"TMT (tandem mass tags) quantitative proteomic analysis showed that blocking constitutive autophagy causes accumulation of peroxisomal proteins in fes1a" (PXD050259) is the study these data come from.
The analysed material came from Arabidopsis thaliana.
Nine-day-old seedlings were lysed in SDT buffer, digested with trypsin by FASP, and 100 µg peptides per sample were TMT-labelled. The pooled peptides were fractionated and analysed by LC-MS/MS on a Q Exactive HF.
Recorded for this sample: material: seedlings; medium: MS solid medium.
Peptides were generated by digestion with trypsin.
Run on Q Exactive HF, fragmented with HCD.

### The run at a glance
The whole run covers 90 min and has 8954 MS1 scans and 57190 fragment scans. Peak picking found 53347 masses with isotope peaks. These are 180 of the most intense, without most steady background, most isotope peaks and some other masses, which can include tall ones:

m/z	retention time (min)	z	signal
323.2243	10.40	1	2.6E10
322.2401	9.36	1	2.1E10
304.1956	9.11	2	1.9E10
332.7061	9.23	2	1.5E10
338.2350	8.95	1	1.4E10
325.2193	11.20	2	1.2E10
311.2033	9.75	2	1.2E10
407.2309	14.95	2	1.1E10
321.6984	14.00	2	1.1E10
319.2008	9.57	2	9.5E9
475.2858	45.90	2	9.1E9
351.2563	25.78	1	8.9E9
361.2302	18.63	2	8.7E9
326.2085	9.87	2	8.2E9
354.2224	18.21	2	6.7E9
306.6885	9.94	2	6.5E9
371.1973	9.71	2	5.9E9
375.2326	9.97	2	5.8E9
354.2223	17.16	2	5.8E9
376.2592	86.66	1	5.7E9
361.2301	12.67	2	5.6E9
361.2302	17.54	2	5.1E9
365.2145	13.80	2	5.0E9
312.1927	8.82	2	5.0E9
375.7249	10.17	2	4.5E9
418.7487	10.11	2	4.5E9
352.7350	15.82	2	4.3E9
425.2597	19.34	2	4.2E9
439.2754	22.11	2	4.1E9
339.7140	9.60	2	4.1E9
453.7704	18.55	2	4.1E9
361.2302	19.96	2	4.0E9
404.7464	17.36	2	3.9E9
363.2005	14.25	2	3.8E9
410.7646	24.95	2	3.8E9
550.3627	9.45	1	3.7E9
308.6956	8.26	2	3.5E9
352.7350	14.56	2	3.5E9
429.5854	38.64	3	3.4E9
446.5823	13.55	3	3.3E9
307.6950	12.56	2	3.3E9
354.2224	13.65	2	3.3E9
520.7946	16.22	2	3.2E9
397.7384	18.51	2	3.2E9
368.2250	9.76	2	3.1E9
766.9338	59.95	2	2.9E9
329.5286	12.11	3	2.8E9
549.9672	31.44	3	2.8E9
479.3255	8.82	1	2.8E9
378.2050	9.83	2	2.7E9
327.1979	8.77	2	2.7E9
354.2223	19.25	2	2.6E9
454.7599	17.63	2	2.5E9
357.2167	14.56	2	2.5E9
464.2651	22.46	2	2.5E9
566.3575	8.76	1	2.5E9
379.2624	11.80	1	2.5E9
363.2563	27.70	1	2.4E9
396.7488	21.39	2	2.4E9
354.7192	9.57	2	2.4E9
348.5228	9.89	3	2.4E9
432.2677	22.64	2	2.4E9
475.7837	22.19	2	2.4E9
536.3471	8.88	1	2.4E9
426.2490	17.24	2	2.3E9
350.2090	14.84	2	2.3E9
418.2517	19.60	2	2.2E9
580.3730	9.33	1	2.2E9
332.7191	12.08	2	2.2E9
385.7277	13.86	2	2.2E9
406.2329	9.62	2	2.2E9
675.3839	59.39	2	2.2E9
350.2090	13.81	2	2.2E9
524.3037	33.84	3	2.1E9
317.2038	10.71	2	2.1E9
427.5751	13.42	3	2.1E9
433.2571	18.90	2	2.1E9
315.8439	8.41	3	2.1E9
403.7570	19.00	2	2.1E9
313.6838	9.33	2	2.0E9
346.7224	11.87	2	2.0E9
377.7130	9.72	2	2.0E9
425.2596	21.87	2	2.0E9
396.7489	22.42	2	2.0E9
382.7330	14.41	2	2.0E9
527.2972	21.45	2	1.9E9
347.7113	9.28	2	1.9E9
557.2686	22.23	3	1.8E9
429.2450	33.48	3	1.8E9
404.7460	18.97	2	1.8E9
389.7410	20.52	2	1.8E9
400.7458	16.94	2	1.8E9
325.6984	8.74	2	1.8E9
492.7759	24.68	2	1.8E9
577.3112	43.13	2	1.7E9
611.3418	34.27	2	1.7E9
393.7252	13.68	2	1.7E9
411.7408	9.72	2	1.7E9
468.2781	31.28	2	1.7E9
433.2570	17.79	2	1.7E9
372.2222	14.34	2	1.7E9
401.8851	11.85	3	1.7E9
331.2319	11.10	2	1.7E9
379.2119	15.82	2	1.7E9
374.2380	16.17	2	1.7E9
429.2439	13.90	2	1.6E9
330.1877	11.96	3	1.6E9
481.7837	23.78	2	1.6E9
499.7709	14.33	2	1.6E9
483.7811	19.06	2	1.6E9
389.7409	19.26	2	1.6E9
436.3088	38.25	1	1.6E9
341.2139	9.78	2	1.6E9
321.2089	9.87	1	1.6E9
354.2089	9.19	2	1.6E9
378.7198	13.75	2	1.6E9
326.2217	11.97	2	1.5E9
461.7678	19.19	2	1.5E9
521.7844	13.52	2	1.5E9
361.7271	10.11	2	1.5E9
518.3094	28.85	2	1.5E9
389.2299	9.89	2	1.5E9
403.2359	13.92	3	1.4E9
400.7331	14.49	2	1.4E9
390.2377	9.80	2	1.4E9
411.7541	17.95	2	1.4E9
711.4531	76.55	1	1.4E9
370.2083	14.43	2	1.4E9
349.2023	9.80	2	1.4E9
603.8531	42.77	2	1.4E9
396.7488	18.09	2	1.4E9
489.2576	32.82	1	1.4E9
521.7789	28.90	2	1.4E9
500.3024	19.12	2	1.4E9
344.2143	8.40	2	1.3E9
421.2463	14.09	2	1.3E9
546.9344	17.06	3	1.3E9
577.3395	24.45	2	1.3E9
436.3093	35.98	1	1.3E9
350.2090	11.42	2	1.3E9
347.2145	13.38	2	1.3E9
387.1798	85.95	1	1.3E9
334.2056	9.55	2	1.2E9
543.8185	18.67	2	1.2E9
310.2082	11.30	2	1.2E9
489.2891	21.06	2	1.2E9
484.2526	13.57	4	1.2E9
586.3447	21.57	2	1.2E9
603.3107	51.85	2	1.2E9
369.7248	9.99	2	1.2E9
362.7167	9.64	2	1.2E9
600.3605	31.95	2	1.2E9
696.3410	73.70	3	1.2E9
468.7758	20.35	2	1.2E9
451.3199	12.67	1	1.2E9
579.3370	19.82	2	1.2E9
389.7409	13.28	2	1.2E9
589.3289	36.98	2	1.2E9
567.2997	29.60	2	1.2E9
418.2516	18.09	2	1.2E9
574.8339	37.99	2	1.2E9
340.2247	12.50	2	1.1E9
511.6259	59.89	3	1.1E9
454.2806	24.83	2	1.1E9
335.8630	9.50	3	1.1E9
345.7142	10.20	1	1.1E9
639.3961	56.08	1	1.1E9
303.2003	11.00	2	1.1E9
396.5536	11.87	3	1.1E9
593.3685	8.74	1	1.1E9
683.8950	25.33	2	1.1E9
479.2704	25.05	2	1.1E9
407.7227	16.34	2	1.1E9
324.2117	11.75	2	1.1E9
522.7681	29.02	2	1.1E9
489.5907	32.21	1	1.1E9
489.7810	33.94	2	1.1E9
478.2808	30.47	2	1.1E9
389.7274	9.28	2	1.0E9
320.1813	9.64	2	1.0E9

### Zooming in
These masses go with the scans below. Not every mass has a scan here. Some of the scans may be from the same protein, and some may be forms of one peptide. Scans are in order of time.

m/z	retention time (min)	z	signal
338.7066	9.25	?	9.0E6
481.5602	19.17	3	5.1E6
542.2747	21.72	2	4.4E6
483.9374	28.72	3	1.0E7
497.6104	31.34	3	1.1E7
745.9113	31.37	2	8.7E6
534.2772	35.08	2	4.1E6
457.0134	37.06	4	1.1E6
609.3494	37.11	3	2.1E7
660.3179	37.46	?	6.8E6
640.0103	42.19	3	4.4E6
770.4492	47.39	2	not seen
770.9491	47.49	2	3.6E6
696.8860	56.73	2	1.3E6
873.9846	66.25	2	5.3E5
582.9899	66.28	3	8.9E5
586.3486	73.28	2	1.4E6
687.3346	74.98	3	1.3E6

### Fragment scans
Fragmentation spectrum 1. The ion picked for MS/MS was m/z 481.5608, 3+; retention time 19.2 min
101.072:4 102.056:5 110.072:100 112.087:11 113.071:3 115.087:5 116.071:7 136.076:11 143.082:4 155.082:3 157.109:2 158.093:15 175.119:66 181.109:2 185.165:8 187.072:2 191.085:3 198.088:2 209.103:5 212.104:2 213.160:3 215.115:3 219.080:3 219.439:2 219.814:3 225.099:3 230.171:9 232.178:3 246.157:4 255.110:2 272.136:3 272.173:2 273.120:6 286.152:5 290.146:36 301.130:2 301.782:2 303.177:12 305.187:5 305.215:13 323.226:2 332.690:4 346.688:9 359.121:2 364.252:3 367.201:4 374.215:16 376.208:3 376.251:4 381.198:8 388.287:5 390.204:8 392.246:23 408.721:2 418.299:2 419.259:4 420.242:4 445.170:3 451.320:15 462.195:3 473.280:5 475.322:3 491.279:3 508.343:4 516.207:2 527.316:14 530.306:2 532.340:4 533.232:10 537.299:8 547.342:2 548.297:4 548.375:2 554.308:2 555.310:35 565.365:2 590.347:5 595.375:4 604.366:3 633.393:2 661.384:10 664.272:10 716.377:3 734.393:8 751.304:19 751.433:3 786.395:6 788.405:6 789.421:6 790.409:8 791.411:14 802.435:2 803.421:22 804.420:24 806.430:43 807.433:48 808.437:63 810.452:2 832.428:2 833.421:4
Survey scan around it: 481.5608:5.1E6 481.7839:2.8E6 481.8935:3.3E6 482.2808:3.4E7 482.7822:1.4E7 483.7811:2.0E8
Peak annotations:
H immonium: 110.072
R-NH3 immonium: 112.087
Y immonium: 136.076
y1-H2O: 157.109
y1-NH3: 158.093
y1: 175.119
internal SM-CO: 191.085
internal SM: 219.080
internal HS: 225.099
y2-H2O: 272.136
y2-NH3: 273.120
y2: 290.146
internal YH: 301.130
cleaved tag: 305.215
b3++: 346.688
internal AGDD: 359.121
a1: 364.252
b4-H2O++: 381.198
b4++: 390.204
b1: 392.246
y4-NH3: 445.170
y4: 462.195
y5-NH3: 516.207
a2: 527.316
y5: 533.232
b2-H2O: 537.299
b2: 555.310
y6: 664.272
y7: 751.304
Sequence: [TMTpro]-SYHSMAGDDR [very high]
From: Thiohydroximate-O-sulfate sulfur/sulfate-lyase (nitrile-forming) NSP5 (NSP5, Q93XW5)

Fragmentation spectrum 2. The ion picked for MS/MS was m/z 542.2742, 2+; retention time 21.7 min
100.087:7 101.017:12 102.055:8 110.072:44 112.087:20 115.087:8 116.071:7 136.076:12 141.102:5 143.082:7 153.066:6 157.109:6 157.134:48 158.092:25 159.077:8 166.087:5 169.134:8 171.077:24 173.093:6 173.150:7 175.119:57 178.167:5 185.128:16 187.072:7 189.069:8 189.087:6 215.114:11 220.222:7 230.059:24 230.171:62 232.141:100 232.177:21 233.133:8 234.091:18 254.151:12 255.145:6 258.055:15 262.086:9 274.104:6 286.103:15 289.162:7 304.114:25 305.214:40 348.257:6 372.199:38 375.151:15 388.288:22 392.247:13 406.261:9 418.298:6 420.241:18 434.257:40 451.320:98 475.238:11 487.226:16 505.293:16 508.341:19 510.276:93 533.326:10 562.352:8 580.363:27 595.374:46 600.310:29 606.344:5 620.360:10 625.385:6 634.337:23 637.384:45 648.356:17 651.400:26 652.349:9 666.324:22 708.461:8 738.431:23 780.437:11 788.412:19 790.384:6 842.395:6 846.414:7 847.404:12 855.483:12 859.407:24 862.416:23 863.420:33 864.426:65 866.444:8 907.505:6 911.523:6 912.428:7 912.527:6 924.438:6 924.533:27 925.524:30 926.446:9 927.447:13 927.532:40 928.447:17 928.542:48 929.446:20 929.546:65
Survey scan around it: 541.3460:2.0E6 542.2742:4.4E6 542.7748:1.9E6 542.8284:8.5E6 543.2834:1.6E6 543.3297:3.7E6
Peak annotations:
R-NH3 immonium: 112.087
y1-H2O: 157.109
y1-NH3: 158.092
y1: 175.119
y2-NH3: 215.114
y2: 232.141
y3: 289.162
cleaved tag: 305.214
y4-CH4SO: 372.199
b1: 418.298
y5-CH4SO: 487.226
prec-CH4SO++: 510.276
b2: 533.326
a3: 620.360
b3: 648.356
b5-CH4SO: 788.412
Sequence: [TMTpro]-IDDM[Oxidation]GGR [high]
From: Heat shock factor-binding protein (HSBP, Q8GW48)

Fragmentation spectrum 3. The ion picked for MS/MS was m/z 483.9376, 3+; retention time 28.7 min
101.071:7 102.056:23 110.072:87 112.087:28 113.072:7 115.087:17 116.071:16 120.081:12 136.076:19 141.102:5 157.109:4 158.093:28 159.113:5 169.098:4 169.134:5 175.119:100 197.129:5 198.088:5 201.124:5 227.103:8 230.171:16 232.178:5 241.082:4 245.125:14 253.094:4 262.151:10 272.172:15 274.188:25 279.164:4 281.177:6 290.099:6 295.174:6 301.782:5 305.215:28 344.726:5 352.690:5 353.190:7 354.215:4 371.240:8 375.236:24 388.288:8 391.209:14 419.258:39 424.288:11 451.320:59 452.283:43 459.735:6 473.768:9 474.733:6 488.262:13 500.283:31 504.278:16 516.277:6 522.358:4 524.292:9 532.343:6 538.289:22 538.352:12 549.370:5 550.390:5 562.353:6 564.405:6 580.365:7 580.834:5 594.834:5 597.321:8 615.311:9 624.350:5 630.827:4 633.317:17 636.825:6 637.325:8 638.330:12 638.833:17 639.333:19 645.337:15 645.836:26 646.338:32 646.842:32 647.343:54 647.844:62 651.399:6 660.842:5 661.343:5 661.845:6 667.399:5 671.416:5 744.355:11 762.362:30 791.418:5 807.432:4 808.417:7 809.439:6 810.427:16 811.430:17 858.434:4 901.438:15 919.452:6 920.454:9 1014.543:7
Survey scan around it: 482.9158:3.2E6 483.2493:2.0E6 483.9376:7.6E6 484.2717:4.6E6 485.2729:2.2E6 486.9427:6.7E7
Peak annotations:
E immonium: 102.056
R-NH3 immonium: 112.087
y1-H2O: 157.109
y1-NH3: 158.093
y1: 175.119
y2-NH3: 245.125
y2: 262.151
cleaved tag: 305.215
b3++: 344.726
y3: 375.236
b1: 419.258
y7++: 459.735
b5++: 473.768
y4: 504.278
y8++: 516.277
b2: 532.343
b6++: 538.289
b7++: 594.834
y5-H2O: 615.311
y5: 633.317
b3-NH3: 671.416
y6-H2O: 744.355
y6: 762.362
y7-NH3: 901.438
Sequence: [TMTpro]-NIREEELSR [very high]
From: Cytochrome P450 71B6 (CYP71B6, O65787)

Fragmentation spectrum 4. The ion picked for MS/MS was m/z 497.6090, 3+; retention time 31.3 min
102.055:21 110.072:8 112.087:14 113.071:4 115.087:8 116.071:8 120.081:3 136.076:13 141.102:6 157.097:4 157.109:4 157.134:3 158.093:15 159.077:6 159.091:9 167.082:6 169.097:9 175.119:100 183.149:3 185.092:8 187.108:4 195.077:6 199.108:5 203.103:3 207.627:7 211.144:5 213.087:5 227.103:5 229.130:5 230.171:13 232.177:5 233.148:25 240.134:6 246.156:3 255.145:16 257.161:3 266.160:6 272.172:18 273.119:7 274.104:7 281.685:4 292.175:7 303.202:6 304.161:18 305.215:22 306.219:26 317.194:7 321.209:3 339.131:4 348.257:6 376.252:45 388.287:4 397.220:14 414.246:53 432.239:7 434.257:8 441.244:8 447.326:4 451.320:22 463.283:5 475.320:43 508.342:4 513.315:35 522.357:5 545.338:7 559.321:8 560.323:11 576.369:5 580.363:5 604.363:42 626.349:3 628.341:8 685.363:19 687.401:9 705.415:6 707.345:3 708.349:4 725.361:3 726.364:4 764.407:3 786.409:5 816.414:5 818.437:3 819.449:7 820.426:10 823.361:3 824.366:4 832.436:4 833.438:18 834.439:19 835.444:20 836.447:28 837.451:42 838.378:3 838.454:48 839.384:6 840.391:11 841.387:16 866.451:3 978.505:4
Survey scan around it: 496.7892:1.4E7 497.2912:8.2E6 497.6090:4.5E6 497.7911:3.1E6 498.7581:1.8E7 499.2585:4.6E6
Peak annotations:
E immonium: 102.055
R-NH3 immonium: 112.087
y1-H2O: 157.109
y1-NH3: 158.093
y1: 175.119
y4++: 207.627
y2-NH3: 229.130
internal PAA: 240.134
y2: 246.156
y5++: 257.161
internal TGD: 274.104
cleaved tag: 305.215
y3: 317.194
a1: 348.257
b1: 376.252
y4-NH3: 397.220
y4: 414.246
a2: 447.326
b2: 475.320
y5: 513.315
a3: 576.369
b3: 604.363
y6: 628.341
y7: 685.363
b4-H2O: 687.401
b4: 705.415
y8: 786.409
b7: 978.505
Sequence: [TMTpro]-AVETTGDVPAAR [very high]
From: Thiohydroximate-O-sulfate sulfur/sulfate-lyase (nitrile-forming) NSP5 (NSP5, Q93XW5)

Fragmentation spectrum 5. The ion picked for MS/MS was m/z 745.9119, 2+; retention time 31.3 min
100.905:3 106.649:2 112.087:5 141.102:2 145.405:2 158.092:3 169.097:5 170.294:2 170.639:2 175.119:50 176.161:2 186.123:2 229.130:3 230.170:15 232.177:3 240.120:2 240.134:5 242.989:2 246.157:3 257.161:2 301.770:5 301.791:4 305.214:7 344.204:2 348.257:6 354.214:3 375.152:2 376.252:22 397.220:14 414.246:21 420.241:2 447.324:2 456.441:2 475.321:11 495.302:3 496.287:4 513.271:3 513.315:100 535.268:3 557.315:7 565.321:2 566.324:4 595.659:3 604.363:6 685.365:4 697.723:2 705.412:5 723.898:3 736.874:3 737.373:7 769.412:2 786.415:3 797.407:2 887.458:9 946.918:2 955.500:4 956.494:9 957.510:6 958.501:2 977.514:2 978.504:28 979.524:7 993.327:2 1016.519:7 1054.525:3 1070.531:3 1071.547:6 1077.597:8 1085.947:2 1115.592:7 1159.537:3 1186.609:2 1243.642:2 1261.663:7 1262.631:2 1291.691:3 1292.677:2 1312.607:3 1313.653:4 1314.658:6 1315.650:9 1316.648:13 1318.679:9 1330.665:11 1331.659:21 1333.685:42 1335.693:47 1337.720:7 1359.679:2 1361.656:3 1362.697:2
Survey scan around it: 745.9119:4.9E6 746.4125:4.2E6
The same neutral mass as scan 4, at another charge and at about the same time. Shared peaks include that scan's b4, b7, y1, y2, y4, y5, y7 and y8.
Peak annotations:
R-NH3 immonium: 112.087
internal PA-CO: 141.102
y1-NH3: 158.092
internal PA: 169.097
y1: 175.119
y2-NH3: 229.130
internal PAA: 240.134
y2: 246.157
cleaved tag: 305.214
a1: 348.257
internal TTGD: 375.152
b1: 376.252
y4-NH3: 397.220
y4: 414.246
a2: 447.324
b2: 475.321
y5-NH3: 496.287
y5: 513.315
b3: 604.363
y7: 685.365
b4: 705.412
y8: 786.415
y9: 887.458
b7: 978.504
Sequence: [TMTpro]-AVETTGDVPAAR [very high]
From: Thiohydroximate-O-sulfate sulfur/sulfate-lyase (nitrile-forming) NSP5 (NSP5, Q93XW5)

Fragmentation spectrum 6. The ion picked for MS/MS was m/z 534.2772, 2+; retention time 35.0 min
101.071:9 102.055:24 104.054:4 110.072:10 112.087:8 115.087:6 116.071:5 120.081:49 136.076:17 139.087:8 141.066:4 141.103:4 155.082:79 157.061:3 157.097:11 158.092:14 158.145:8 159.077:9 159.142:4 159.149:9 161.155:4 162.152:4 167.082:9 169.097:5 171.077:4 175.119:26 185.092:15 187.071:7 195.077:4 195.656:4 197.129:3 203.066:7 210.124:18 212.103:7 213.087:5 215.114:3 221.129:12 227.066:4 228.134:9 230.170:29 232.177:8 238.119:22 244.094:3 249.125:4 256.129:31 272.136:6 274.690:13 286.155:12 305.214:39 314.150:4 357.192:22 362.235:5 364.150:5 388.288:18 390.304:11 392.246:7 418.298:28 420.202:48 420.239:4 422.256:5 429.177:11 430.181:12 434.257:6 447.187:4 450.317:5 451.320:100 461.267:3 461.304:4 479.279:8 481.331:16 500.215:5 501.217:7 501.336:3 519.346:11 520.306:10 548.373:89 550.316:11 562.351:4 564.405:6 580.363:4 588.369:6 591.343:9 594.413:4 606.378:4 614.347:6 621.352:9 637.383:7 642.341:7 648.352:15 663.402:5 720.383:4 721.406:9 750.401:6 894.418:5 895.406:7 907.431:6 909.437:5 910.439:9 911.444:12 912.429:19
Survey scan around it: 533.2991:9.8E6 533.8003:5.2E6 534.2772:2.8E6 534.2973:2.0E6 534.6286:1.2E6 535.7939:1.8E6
Against scan 2, this peptide measures about 15.99 Da lighter. The peaks in common include scan 2's b1, b3 and y1.
Peak annotations:
M immonium: 104.054
R-NH3 immonium: 112.087
y1-NH3: 158.092
y1: 175.119
y2-NH3: 215.114
y3-NH3: 272.136
cleaved tag: 305.214
a1: 390.304
b1: 418.298
y4: 420.202
b3: 648.352
Sequence: [TMTpro]-IDDMGGR [low]
From: Heat shock factor-binding protein (HSBP, Q8GW48), if the peptide is right

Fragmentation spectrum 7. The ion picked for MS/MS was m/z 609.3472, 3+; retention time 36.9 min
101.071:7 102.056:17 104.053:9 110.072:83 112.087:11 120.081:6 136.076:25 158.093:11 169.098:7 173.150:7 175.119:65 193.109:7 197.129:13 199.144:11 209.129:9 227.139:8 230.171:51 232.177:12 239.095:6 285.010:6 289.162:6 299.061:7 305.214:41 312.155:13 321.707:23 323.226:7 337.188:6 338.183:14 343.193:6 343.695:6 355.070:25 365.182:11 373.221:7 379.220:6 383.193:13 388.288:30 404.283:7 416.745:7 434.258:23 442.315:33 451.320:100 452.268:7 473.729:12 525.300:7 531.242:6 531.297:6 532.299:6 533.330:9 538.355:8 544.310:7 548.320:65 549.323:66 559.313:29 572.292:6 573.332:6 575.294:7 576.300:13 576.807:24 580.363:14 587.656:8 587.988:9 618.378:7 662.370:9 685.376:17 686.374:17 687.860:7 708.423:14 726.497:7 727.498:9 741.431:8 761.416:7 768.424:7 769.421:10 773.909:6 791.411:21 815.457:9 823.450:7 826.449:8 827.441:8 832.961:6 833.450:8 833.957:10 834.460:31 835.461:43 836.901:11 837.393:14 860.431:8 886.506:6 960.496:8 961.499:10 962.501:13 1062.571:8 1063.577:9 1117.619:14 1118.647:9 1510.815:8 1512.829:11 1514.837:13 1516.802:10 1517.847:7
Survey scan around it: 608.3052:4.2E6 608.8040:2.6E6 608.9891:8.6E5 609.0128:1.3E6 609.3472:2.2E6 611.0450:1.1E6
Peak annotations:
Q immonium: 101.071
E immonium: 102.056
R-NH3 immonium: 112.087
cleaved tag: 305.214
b4++: 416.745
b1: 434.258
y1: 451.320
b5++: 452.268
b7++: 559.313
b2-NH3: 573.332
y2: 580.363
b9++: 687.860
y3: 708.423
b4-NH3: 815.457
y4: 823.450
b7: 1117.619
Sequence: [TMTpro]-ERIEAVDQEK[TMTpro] as its M+1 isotope [very high]
From: Bet v I/Major latex protein domain-containing protein (At1g23130, A0A5S9VMU6)

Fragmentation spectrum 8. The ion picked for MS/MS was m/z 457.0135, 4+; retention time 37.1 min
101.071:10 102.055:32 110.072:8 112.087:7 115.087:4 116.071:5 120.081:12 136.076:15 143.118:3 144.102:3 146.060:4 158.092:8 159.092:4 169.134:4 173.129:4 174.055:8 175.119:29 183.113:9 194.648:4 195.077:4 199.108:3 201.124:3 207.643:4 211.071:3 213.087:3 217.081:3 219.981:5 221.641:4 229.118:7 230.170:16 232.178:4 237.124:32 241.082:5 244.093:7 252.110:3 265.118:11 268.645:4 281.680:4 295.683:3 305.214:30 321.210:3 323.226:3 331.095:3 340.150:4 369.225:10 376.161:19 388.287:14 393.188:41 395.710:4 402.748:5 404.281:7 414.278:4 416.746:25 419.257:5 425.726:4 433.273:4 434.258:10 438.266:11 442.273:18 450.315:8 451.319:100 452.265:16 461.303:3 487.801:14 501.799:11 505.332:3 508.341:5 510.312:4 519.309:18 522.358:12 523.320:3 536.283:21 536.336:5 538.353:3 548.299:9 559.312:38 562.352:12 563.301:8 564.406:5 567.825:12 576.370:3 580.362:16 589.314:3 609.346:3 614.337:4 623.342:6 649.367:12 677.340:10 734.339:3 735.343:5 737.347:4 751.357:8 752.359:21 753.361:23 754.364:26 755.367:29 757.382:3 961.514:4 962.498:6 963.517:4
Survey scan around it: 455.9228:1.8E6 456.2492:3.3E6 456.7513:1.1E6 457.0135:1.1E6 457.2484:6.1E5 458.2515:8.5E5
Peak annotations:
Q immonium: 101.071
E immonium: 102.055
R-NH3 immonium: 112.087
y2-H2O++: 281.680
b2++: 295.683
cleaved tag: 305.214
b4++: 416.746
b1: 434.258
y1: 451.319
b5++: 452.265
b6++: 501.799
b7++: 559.312
y2-H2O: 562.352
y2: 580.362
b8-H2O++: 614.337
b8++: 623.342
Sequence: [TMTpro]-ERIEAVDQEK[TMTpro] [very high]
From: Bet v I/Major latex protein domain-containing protein (At1g23130, A0A5S9VMU6)

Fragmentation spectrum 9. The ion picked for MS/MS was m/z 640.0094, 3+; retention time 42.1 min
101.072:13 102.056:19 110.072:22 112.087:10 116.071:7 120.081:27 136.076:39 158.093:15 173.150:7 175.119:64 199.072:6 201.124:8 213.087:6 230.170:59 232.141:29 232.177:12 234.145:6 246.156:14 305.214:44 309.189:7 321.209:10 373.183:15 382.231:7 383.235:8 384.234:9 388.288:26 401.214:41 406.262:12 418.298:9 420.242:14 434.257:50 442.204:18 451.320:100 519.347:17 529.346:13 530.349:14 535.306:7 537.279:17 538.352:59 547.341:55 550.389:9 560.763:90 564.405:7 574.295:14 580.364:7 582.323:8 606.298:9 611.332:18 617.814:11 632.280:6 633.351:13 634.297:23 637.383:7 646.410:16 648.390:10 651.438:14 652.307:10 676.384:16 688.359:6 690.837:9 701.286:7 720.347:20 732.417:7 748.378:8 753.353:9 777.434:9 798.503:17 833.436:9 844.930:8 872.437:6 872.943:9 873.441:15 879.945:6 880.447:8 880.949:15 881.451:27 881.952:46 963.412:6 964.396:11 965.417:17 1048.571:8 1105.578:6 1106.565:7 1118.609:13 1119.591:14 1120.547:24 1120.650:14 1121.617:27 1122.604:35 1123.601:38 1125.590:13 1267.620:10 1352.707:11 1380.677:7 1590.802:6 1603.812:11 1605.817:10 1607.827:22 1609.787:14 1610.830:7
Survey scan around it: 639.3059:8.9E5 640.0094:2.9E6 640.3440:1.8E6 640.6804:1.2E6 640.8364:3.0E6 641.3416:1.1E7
Peak annotations:
E immonium: 102.056
R-NH3 immonium: 112.087
F immonium: 120.081
cleaved tag: 305.214
b1: 420.242
y1: 451.320
y2: 538.352
b7++: 560.763
b8++: 634.297
y3: 651.438
b3-NH3: 688.359
b9++: 690.837
y4: 798.503
b9: 1380.677
Sequence: [TMTpro]-DREENGDFISK[TMTpro] [high]
From: NF-kappa-B inhibitor-like protein (MWD9.13, F4K9U7)

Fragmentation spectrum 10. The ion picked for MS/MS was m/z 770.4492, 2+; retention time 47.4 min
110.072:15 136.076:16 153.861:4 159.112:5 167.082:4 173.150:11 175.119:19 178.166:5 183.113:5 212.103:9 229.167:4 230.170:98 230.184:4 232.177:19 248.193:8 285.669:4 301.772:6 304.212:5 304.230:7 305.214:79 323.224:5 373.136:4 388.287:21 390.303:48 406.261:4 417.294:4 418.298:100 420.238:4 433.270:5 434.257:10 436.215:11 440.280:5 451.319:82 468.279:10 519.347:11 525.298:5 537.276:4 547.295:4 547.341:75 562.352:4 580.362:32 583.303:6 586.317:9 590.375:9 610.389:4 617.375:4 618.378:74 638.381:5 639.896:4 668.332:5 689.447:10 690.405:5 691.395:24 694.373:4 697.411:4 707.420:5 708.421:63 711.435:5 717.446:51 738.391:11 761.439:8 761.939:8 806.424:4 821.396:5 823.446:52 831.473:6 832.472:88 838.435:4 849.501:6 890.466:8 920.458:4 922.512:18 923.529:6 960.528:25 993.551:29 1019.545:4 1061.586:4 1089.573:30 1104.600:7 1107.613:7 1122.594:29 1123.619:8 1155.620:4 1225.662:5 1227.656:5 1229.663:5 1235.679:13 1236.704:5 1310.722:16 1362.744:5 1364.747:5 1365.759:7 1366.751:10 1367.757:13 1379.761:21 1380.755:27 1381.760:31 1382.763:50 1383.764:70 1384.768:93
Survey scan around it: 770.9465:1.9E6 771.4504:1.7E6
Peak annotations:
cleaved tag: 305.214
internal DQE: 373.136
a1: 390.303
b1: 418.298
y1: 451.319
a2: 519.347
b2: 547.341
y2-H2O: 562.352
y2: 580.362
b3: 618.378
a4: 689.447
y3-H2O: 690.405
y3-NH3: 691.395
y3: 708.421
b4: 717.446
prec-H2O++: 761.439
prec-NH3++: 761.939
y4-NH3: 806.424
y4: 823.446
b5: 832.472
y5: 922.512
b6: 960.528
y6: 993.551
b7: 1089.573
y7: 1122.594
Sequence: [TMTpro]-IEAVDQEK[TMTpro] [very high]
From: Bet v I/Major latex protein domain-containing protein (At1g23130, A0A5S9VMU6)

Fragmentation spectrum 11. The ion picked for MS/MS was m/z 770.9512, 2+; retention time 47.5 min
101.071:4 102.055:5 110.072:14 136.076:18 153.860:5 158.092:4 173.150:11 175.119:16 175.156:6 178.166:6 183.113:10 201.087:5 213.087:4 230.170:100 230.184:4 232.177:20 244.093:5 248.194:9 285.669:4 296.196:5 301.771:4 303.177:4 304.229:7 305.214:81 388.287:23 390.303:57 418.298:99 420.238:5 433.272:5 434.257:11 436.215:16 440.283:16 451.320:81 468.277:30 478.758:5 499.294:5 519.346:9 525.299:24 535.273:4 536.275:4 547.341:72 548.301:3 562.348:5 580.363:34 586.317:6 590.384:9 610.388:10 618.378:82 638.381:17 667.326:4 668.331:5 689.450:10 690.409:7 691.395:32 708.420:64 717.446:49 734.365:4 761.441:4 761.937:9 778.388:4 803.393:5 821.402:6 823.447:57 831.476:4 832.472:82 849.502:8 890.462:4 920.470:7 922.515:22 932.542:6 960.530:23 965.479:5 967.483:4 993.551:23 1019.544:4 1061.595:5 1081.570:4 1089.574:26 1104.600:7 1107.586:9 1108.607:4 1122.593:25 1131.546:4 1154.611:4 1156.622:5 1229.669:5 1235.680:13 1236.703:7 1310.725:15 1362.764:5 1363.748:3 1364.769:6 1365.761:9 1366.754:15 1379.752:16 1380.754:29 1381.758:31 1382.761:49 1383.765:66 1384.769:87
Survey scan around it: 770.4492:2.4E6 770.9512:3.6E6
Peak annotations:
Q immonium: 101.071
E immonium: 102.055
internal EA: 201.087
internal DQ: 244.093
cleaved tag: 305.214
a1: 390.303
b1: 418.298
y1: 451.320
a2: 519.346
b2: 547.341
y2-H2O: 562.348
y2: 580.363
a3: 590.384
b3: 618.378
a4: 689.450
y3-H2O: 690.409
y3-NH3: 691.395
y3: 708.420
b4: 717.446
prec-H2O++: 761.441
prec-NH3++: 761.937
y4: 823.447
b5: 832.472
y5: 922.515
a6: 932.542
b6: 960.530
y6: 993.551
b7: 1089.574
y7: 1122.593
Sequence: [TMTpro]-IEAVDQEK[TMTpro] as its M+1 isotope [very high]
From: Bet v I/Major latex protein domain-containing protein (At1g23130, A0A5S9VMU6)

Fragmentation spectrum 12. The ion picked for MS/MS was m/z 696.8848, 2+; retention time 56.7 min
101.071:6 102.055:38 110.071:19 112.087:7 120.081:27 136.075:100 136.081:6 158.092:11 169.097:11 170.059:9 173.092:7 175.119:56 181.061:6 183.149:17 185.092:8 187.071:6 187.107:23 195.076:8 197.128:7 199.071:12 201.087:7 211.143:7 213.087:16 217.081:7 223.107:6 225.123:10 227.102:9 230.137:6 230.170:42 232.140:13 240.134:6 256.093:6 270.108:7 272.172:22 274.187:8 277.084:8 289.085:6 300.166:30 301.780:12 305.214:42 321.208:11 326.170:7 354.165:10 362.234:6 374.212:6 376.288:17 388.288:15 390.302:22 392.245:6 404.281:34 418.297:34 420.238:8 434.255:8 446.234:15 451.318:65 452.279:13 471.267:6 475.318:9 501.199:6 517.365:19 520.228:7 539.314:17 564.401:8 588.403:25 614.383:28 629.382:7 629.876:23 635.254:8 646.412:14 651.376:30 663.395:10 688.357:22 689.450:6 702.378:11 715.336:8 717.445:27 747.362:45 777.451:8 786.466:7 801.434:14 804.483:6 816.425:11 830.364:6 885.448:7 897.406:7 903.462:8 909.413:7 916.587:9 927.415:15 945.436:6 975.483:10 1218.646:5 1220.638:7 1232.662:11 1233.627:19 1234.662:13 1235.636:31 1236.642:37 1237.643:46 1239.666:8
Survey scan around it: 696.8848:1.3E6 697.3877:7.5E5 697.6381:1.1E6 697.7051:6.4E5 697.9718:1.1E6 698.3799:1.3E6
Peak annotations:
E immonium: 102.055
R-NH3 immonium: 112.087
y1-NH3: 158.092
y1: 175.119
cleaved tag: 305.214
a1: 390.302
b1: 418.297
y4: 446.234
b3: 646.412
a4: 689.450
b4: 717.445
y7: 747.362
b9: 1218.646
Sequence: [TMTpro]-ILDATEAAER [low]
From: Senescence domain-containing protein (At3g21600, A0A5S9XEC3), if the peptide is right

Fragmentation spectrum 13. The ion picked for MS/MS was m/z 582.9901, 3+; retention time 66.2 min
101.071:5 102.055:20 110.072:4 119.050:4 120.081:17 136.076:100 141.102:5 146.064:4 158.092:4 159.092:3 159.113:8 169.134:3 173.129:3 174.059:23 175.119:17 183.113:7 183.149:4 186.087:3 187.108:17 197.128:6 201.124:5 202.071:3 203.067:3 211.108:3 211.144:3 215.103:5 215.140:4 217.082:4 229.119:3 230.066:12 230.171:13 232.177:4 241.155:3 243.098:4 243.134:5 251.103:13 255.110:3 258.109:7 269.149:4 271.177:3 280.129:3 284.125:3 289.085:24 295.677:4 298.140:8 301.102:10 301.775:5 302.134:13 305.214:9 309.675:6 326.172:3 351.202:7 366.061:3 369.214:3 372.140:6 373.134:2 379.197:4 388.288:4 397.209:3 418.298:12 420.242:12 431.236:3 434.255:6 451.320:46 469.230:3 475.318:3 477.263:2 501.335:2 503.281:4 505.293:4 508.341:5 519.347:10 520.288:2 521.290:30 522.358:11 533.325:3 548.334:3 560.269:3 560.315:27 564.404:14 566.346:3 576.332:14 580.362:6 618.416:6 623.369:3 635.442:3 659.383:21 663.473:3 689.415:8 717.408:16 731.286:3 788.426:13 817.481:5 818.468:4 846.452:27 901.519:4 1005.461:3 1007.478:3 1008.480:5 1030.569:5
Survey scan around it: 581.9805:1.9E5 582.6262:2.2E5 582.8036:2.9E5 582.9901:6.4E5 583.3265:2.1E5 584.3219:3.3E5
Peak annotations:
Q immonium: 101.071
E immonium: 102.055
y1-NH3: 158.092
y1: 175.119
y2-NH3: 271.177
cleaved tag: 305.214
internal PVE: 326.172
b1: 420.242
b2-H2O: 503.281
b2: 521.290
y5: 560.315
y6: 659.383
a4: 689.415
b4: 717.408
y7: 788.426
b5: 846.452
y8: 901.519
Sequence: [TMTpro]-DTPVELEVGQSLR [very high]
From: Protein phosphatase 1 regulatory inhibitor subunit PPP1R8 homolog (At5g47790, Q9FIK2)

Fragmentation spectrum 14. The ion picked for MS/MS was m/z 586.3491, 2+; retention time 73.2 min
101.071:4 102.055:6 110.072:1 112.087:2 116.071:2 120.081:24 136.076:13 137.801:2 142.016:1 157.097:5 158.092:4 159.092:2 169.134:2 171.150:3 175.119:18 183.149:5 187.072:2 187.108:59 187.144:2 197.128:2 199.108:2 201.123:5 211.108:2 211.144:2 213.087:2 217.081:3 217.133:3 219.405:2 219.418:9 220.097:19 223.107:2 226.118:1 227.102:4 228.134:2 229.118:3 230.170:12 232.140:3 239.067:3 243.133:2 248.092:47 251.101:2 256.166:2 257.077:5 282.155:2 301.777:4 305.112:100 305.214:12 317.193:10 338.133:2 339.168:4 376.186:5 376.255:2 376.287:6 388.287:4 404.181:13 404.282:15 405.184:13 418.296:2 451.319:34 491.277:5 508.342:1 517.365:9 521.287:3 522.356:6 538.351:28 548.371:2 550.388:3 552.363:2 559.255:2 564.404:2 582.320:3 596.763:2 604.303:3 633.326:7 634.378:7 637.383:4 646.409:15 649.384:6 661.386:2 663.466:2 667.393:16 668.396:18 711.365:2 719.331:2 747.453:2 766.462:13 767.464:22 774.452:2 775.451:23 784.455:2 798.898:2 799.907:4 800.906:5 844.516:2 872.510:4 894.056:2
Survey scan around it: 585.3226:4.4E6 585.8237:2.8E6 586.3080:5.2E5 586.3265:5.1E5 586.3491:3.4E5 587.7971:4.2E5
Peak annotations:
E immonium: 102.055
y2: 187.108
cleaved tag: 305.214
a1: 376.287
b1: 404.282
b2: 517.365
b3: 646.409
a4: 747.453
b4: 775.451
b5: 872.510
Sequence: [TMTpro]-VLEEPLPA [low]
From: Vacuolar protein sorting-associated protein 20 homolog 1 (VPS20.1, Q8GXN6), if the peptide is right

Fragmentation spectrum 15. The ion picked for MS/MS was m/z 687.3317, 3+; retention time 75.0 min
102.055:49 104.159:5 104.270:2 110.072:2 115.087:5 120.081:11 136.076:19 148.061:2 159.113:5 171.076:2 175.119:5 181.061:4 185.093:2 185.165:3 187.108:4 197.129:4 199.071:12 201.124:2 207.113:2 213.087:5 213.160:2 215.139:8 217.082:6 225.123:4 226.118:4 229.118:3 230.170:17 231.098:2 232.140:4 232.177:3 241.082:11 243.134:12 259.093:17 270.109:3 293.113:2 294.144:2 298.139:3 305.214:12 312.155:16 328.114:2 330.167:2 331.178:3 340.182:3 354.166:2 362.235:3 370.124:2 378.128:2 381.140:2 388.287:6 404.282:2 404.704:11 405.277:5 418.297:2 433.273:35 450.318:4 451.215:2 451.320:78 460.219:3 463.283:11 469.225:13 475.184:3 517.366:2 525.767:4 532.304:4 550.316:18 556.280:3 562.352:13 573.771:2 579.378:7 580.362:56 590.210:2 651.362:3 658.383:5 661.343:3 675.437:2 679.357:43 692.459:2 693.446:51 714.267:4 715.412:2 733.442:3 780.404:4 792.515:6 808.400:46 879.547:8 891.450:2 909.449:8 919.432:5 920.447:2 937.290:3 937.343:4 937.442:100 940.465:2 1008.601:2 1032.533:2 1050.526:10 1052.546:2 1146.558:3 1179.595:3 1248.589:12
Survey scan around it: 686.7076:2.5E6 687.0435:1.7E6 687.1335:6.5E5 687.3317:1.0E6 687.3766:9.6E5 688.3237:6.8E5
Peak annotations: no assignments
Sequence: not identified
A peptide near this m/z would explain some peaks: [TMTpro]-GTSEEELESVLEK[TMTpro], 3+, precursor 686.71. Ions: y1 451.320, b2 463.283, b3 550.316, y2 580.362, b4 679.357, y3 693.446, y4 792.515, b5 808.400, y5 879.547, b6 937.442, b7 1050.526

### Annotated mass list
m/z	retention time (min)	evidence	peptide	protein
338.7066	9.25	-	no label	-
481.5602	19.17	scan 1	[TMTpro]-SYHSMAGDDR	NSP5
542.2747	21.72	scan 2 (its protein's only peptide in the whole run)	[TMTpro]-IDDM[Oxidation]GGR	HSBP (rests on one peptide)
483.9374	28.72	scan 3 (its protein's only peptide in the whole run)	[TMTpro]-NIREEELSR	CYP71B6 (rests on one peptide)
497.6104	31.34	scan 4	[TMTpro]-AVETTGDVPAAR	NSP5
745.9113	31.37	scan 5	[TMTpro]-AVETTGDVPAAR	NSP5
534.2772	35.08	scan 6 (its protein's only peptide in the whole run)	[TMTpro]-IDDMGGR (uncertain)	HSBP, if the peptide is right (rests on one peptide)
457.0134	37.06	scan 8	[TMTpro]-ERIEAVDQEK[TMTpro]	Bet v I/Major latex protein domain-containing protein (A0A5S9VMU6)
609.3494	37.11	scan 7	[TMTpro]-ERIEAVDQEK[TMTpro] as its M+1 isotope	Bet v I/Major latex protein domain-containing protein (A0A5S9VMU6)
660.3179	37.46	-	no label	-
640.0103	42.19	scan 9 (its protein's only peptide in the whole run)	[TMTpro]-DREENGDFISK[TMTpro]	MWD9.13 (rests on one peptide)
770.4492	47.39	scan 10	[TMTpro]-IEAVDQEK[TMTpro]	Bet v I/Major latex protein domain-containing protein (A0A5S9VMU6)
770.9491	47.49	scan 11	[TMTpro]-IEAVDQEK[TMTpro] as its M+1 isotope	Bet v I/Major latex protein domain-containing protein (A0A5S9VMU6)
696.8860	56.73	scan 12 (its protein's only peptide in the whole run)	[TMTpro]-ILDATEAAER (uncertain)	Senescence domain-containing protein (A0A5S9XEC3), if the peptide is right (rests on one peptide)
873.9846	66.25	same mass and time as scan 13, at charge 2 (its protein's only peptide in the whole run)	[TMTpro]-DTPVELEVGQSLR	At5g47790 (rests on one peptide)
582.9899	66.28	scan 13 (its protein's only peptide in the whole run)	[TMTpro]-DTPVELEVGQSLR	At5g47790 (rests on one peptide)
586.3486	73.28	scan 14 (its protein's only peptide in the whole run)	[TMTpro]-VLEEPLPA (uncertain)	VPS20.1, if the peptide is right (rests on one peptide)
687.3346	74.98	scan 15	no label	-

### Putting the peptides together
- Scans 1, 4 and 5: 2 peptides of Thiohydroximate-O-sulfate sulfur/sulfate-lyase (nitrile-forming) NSP5 (NSP5, Q93XW5). These scans cover residues 124-133 and 211-222 of its 326 residues.
- Scans 7, 8, 10 and 11: 2 peptides of Bet v I/Major latex protein domain-containing protein (At1g23130, A0A5S9VMU6). These scans cover residues 77-86 of its 160 residues.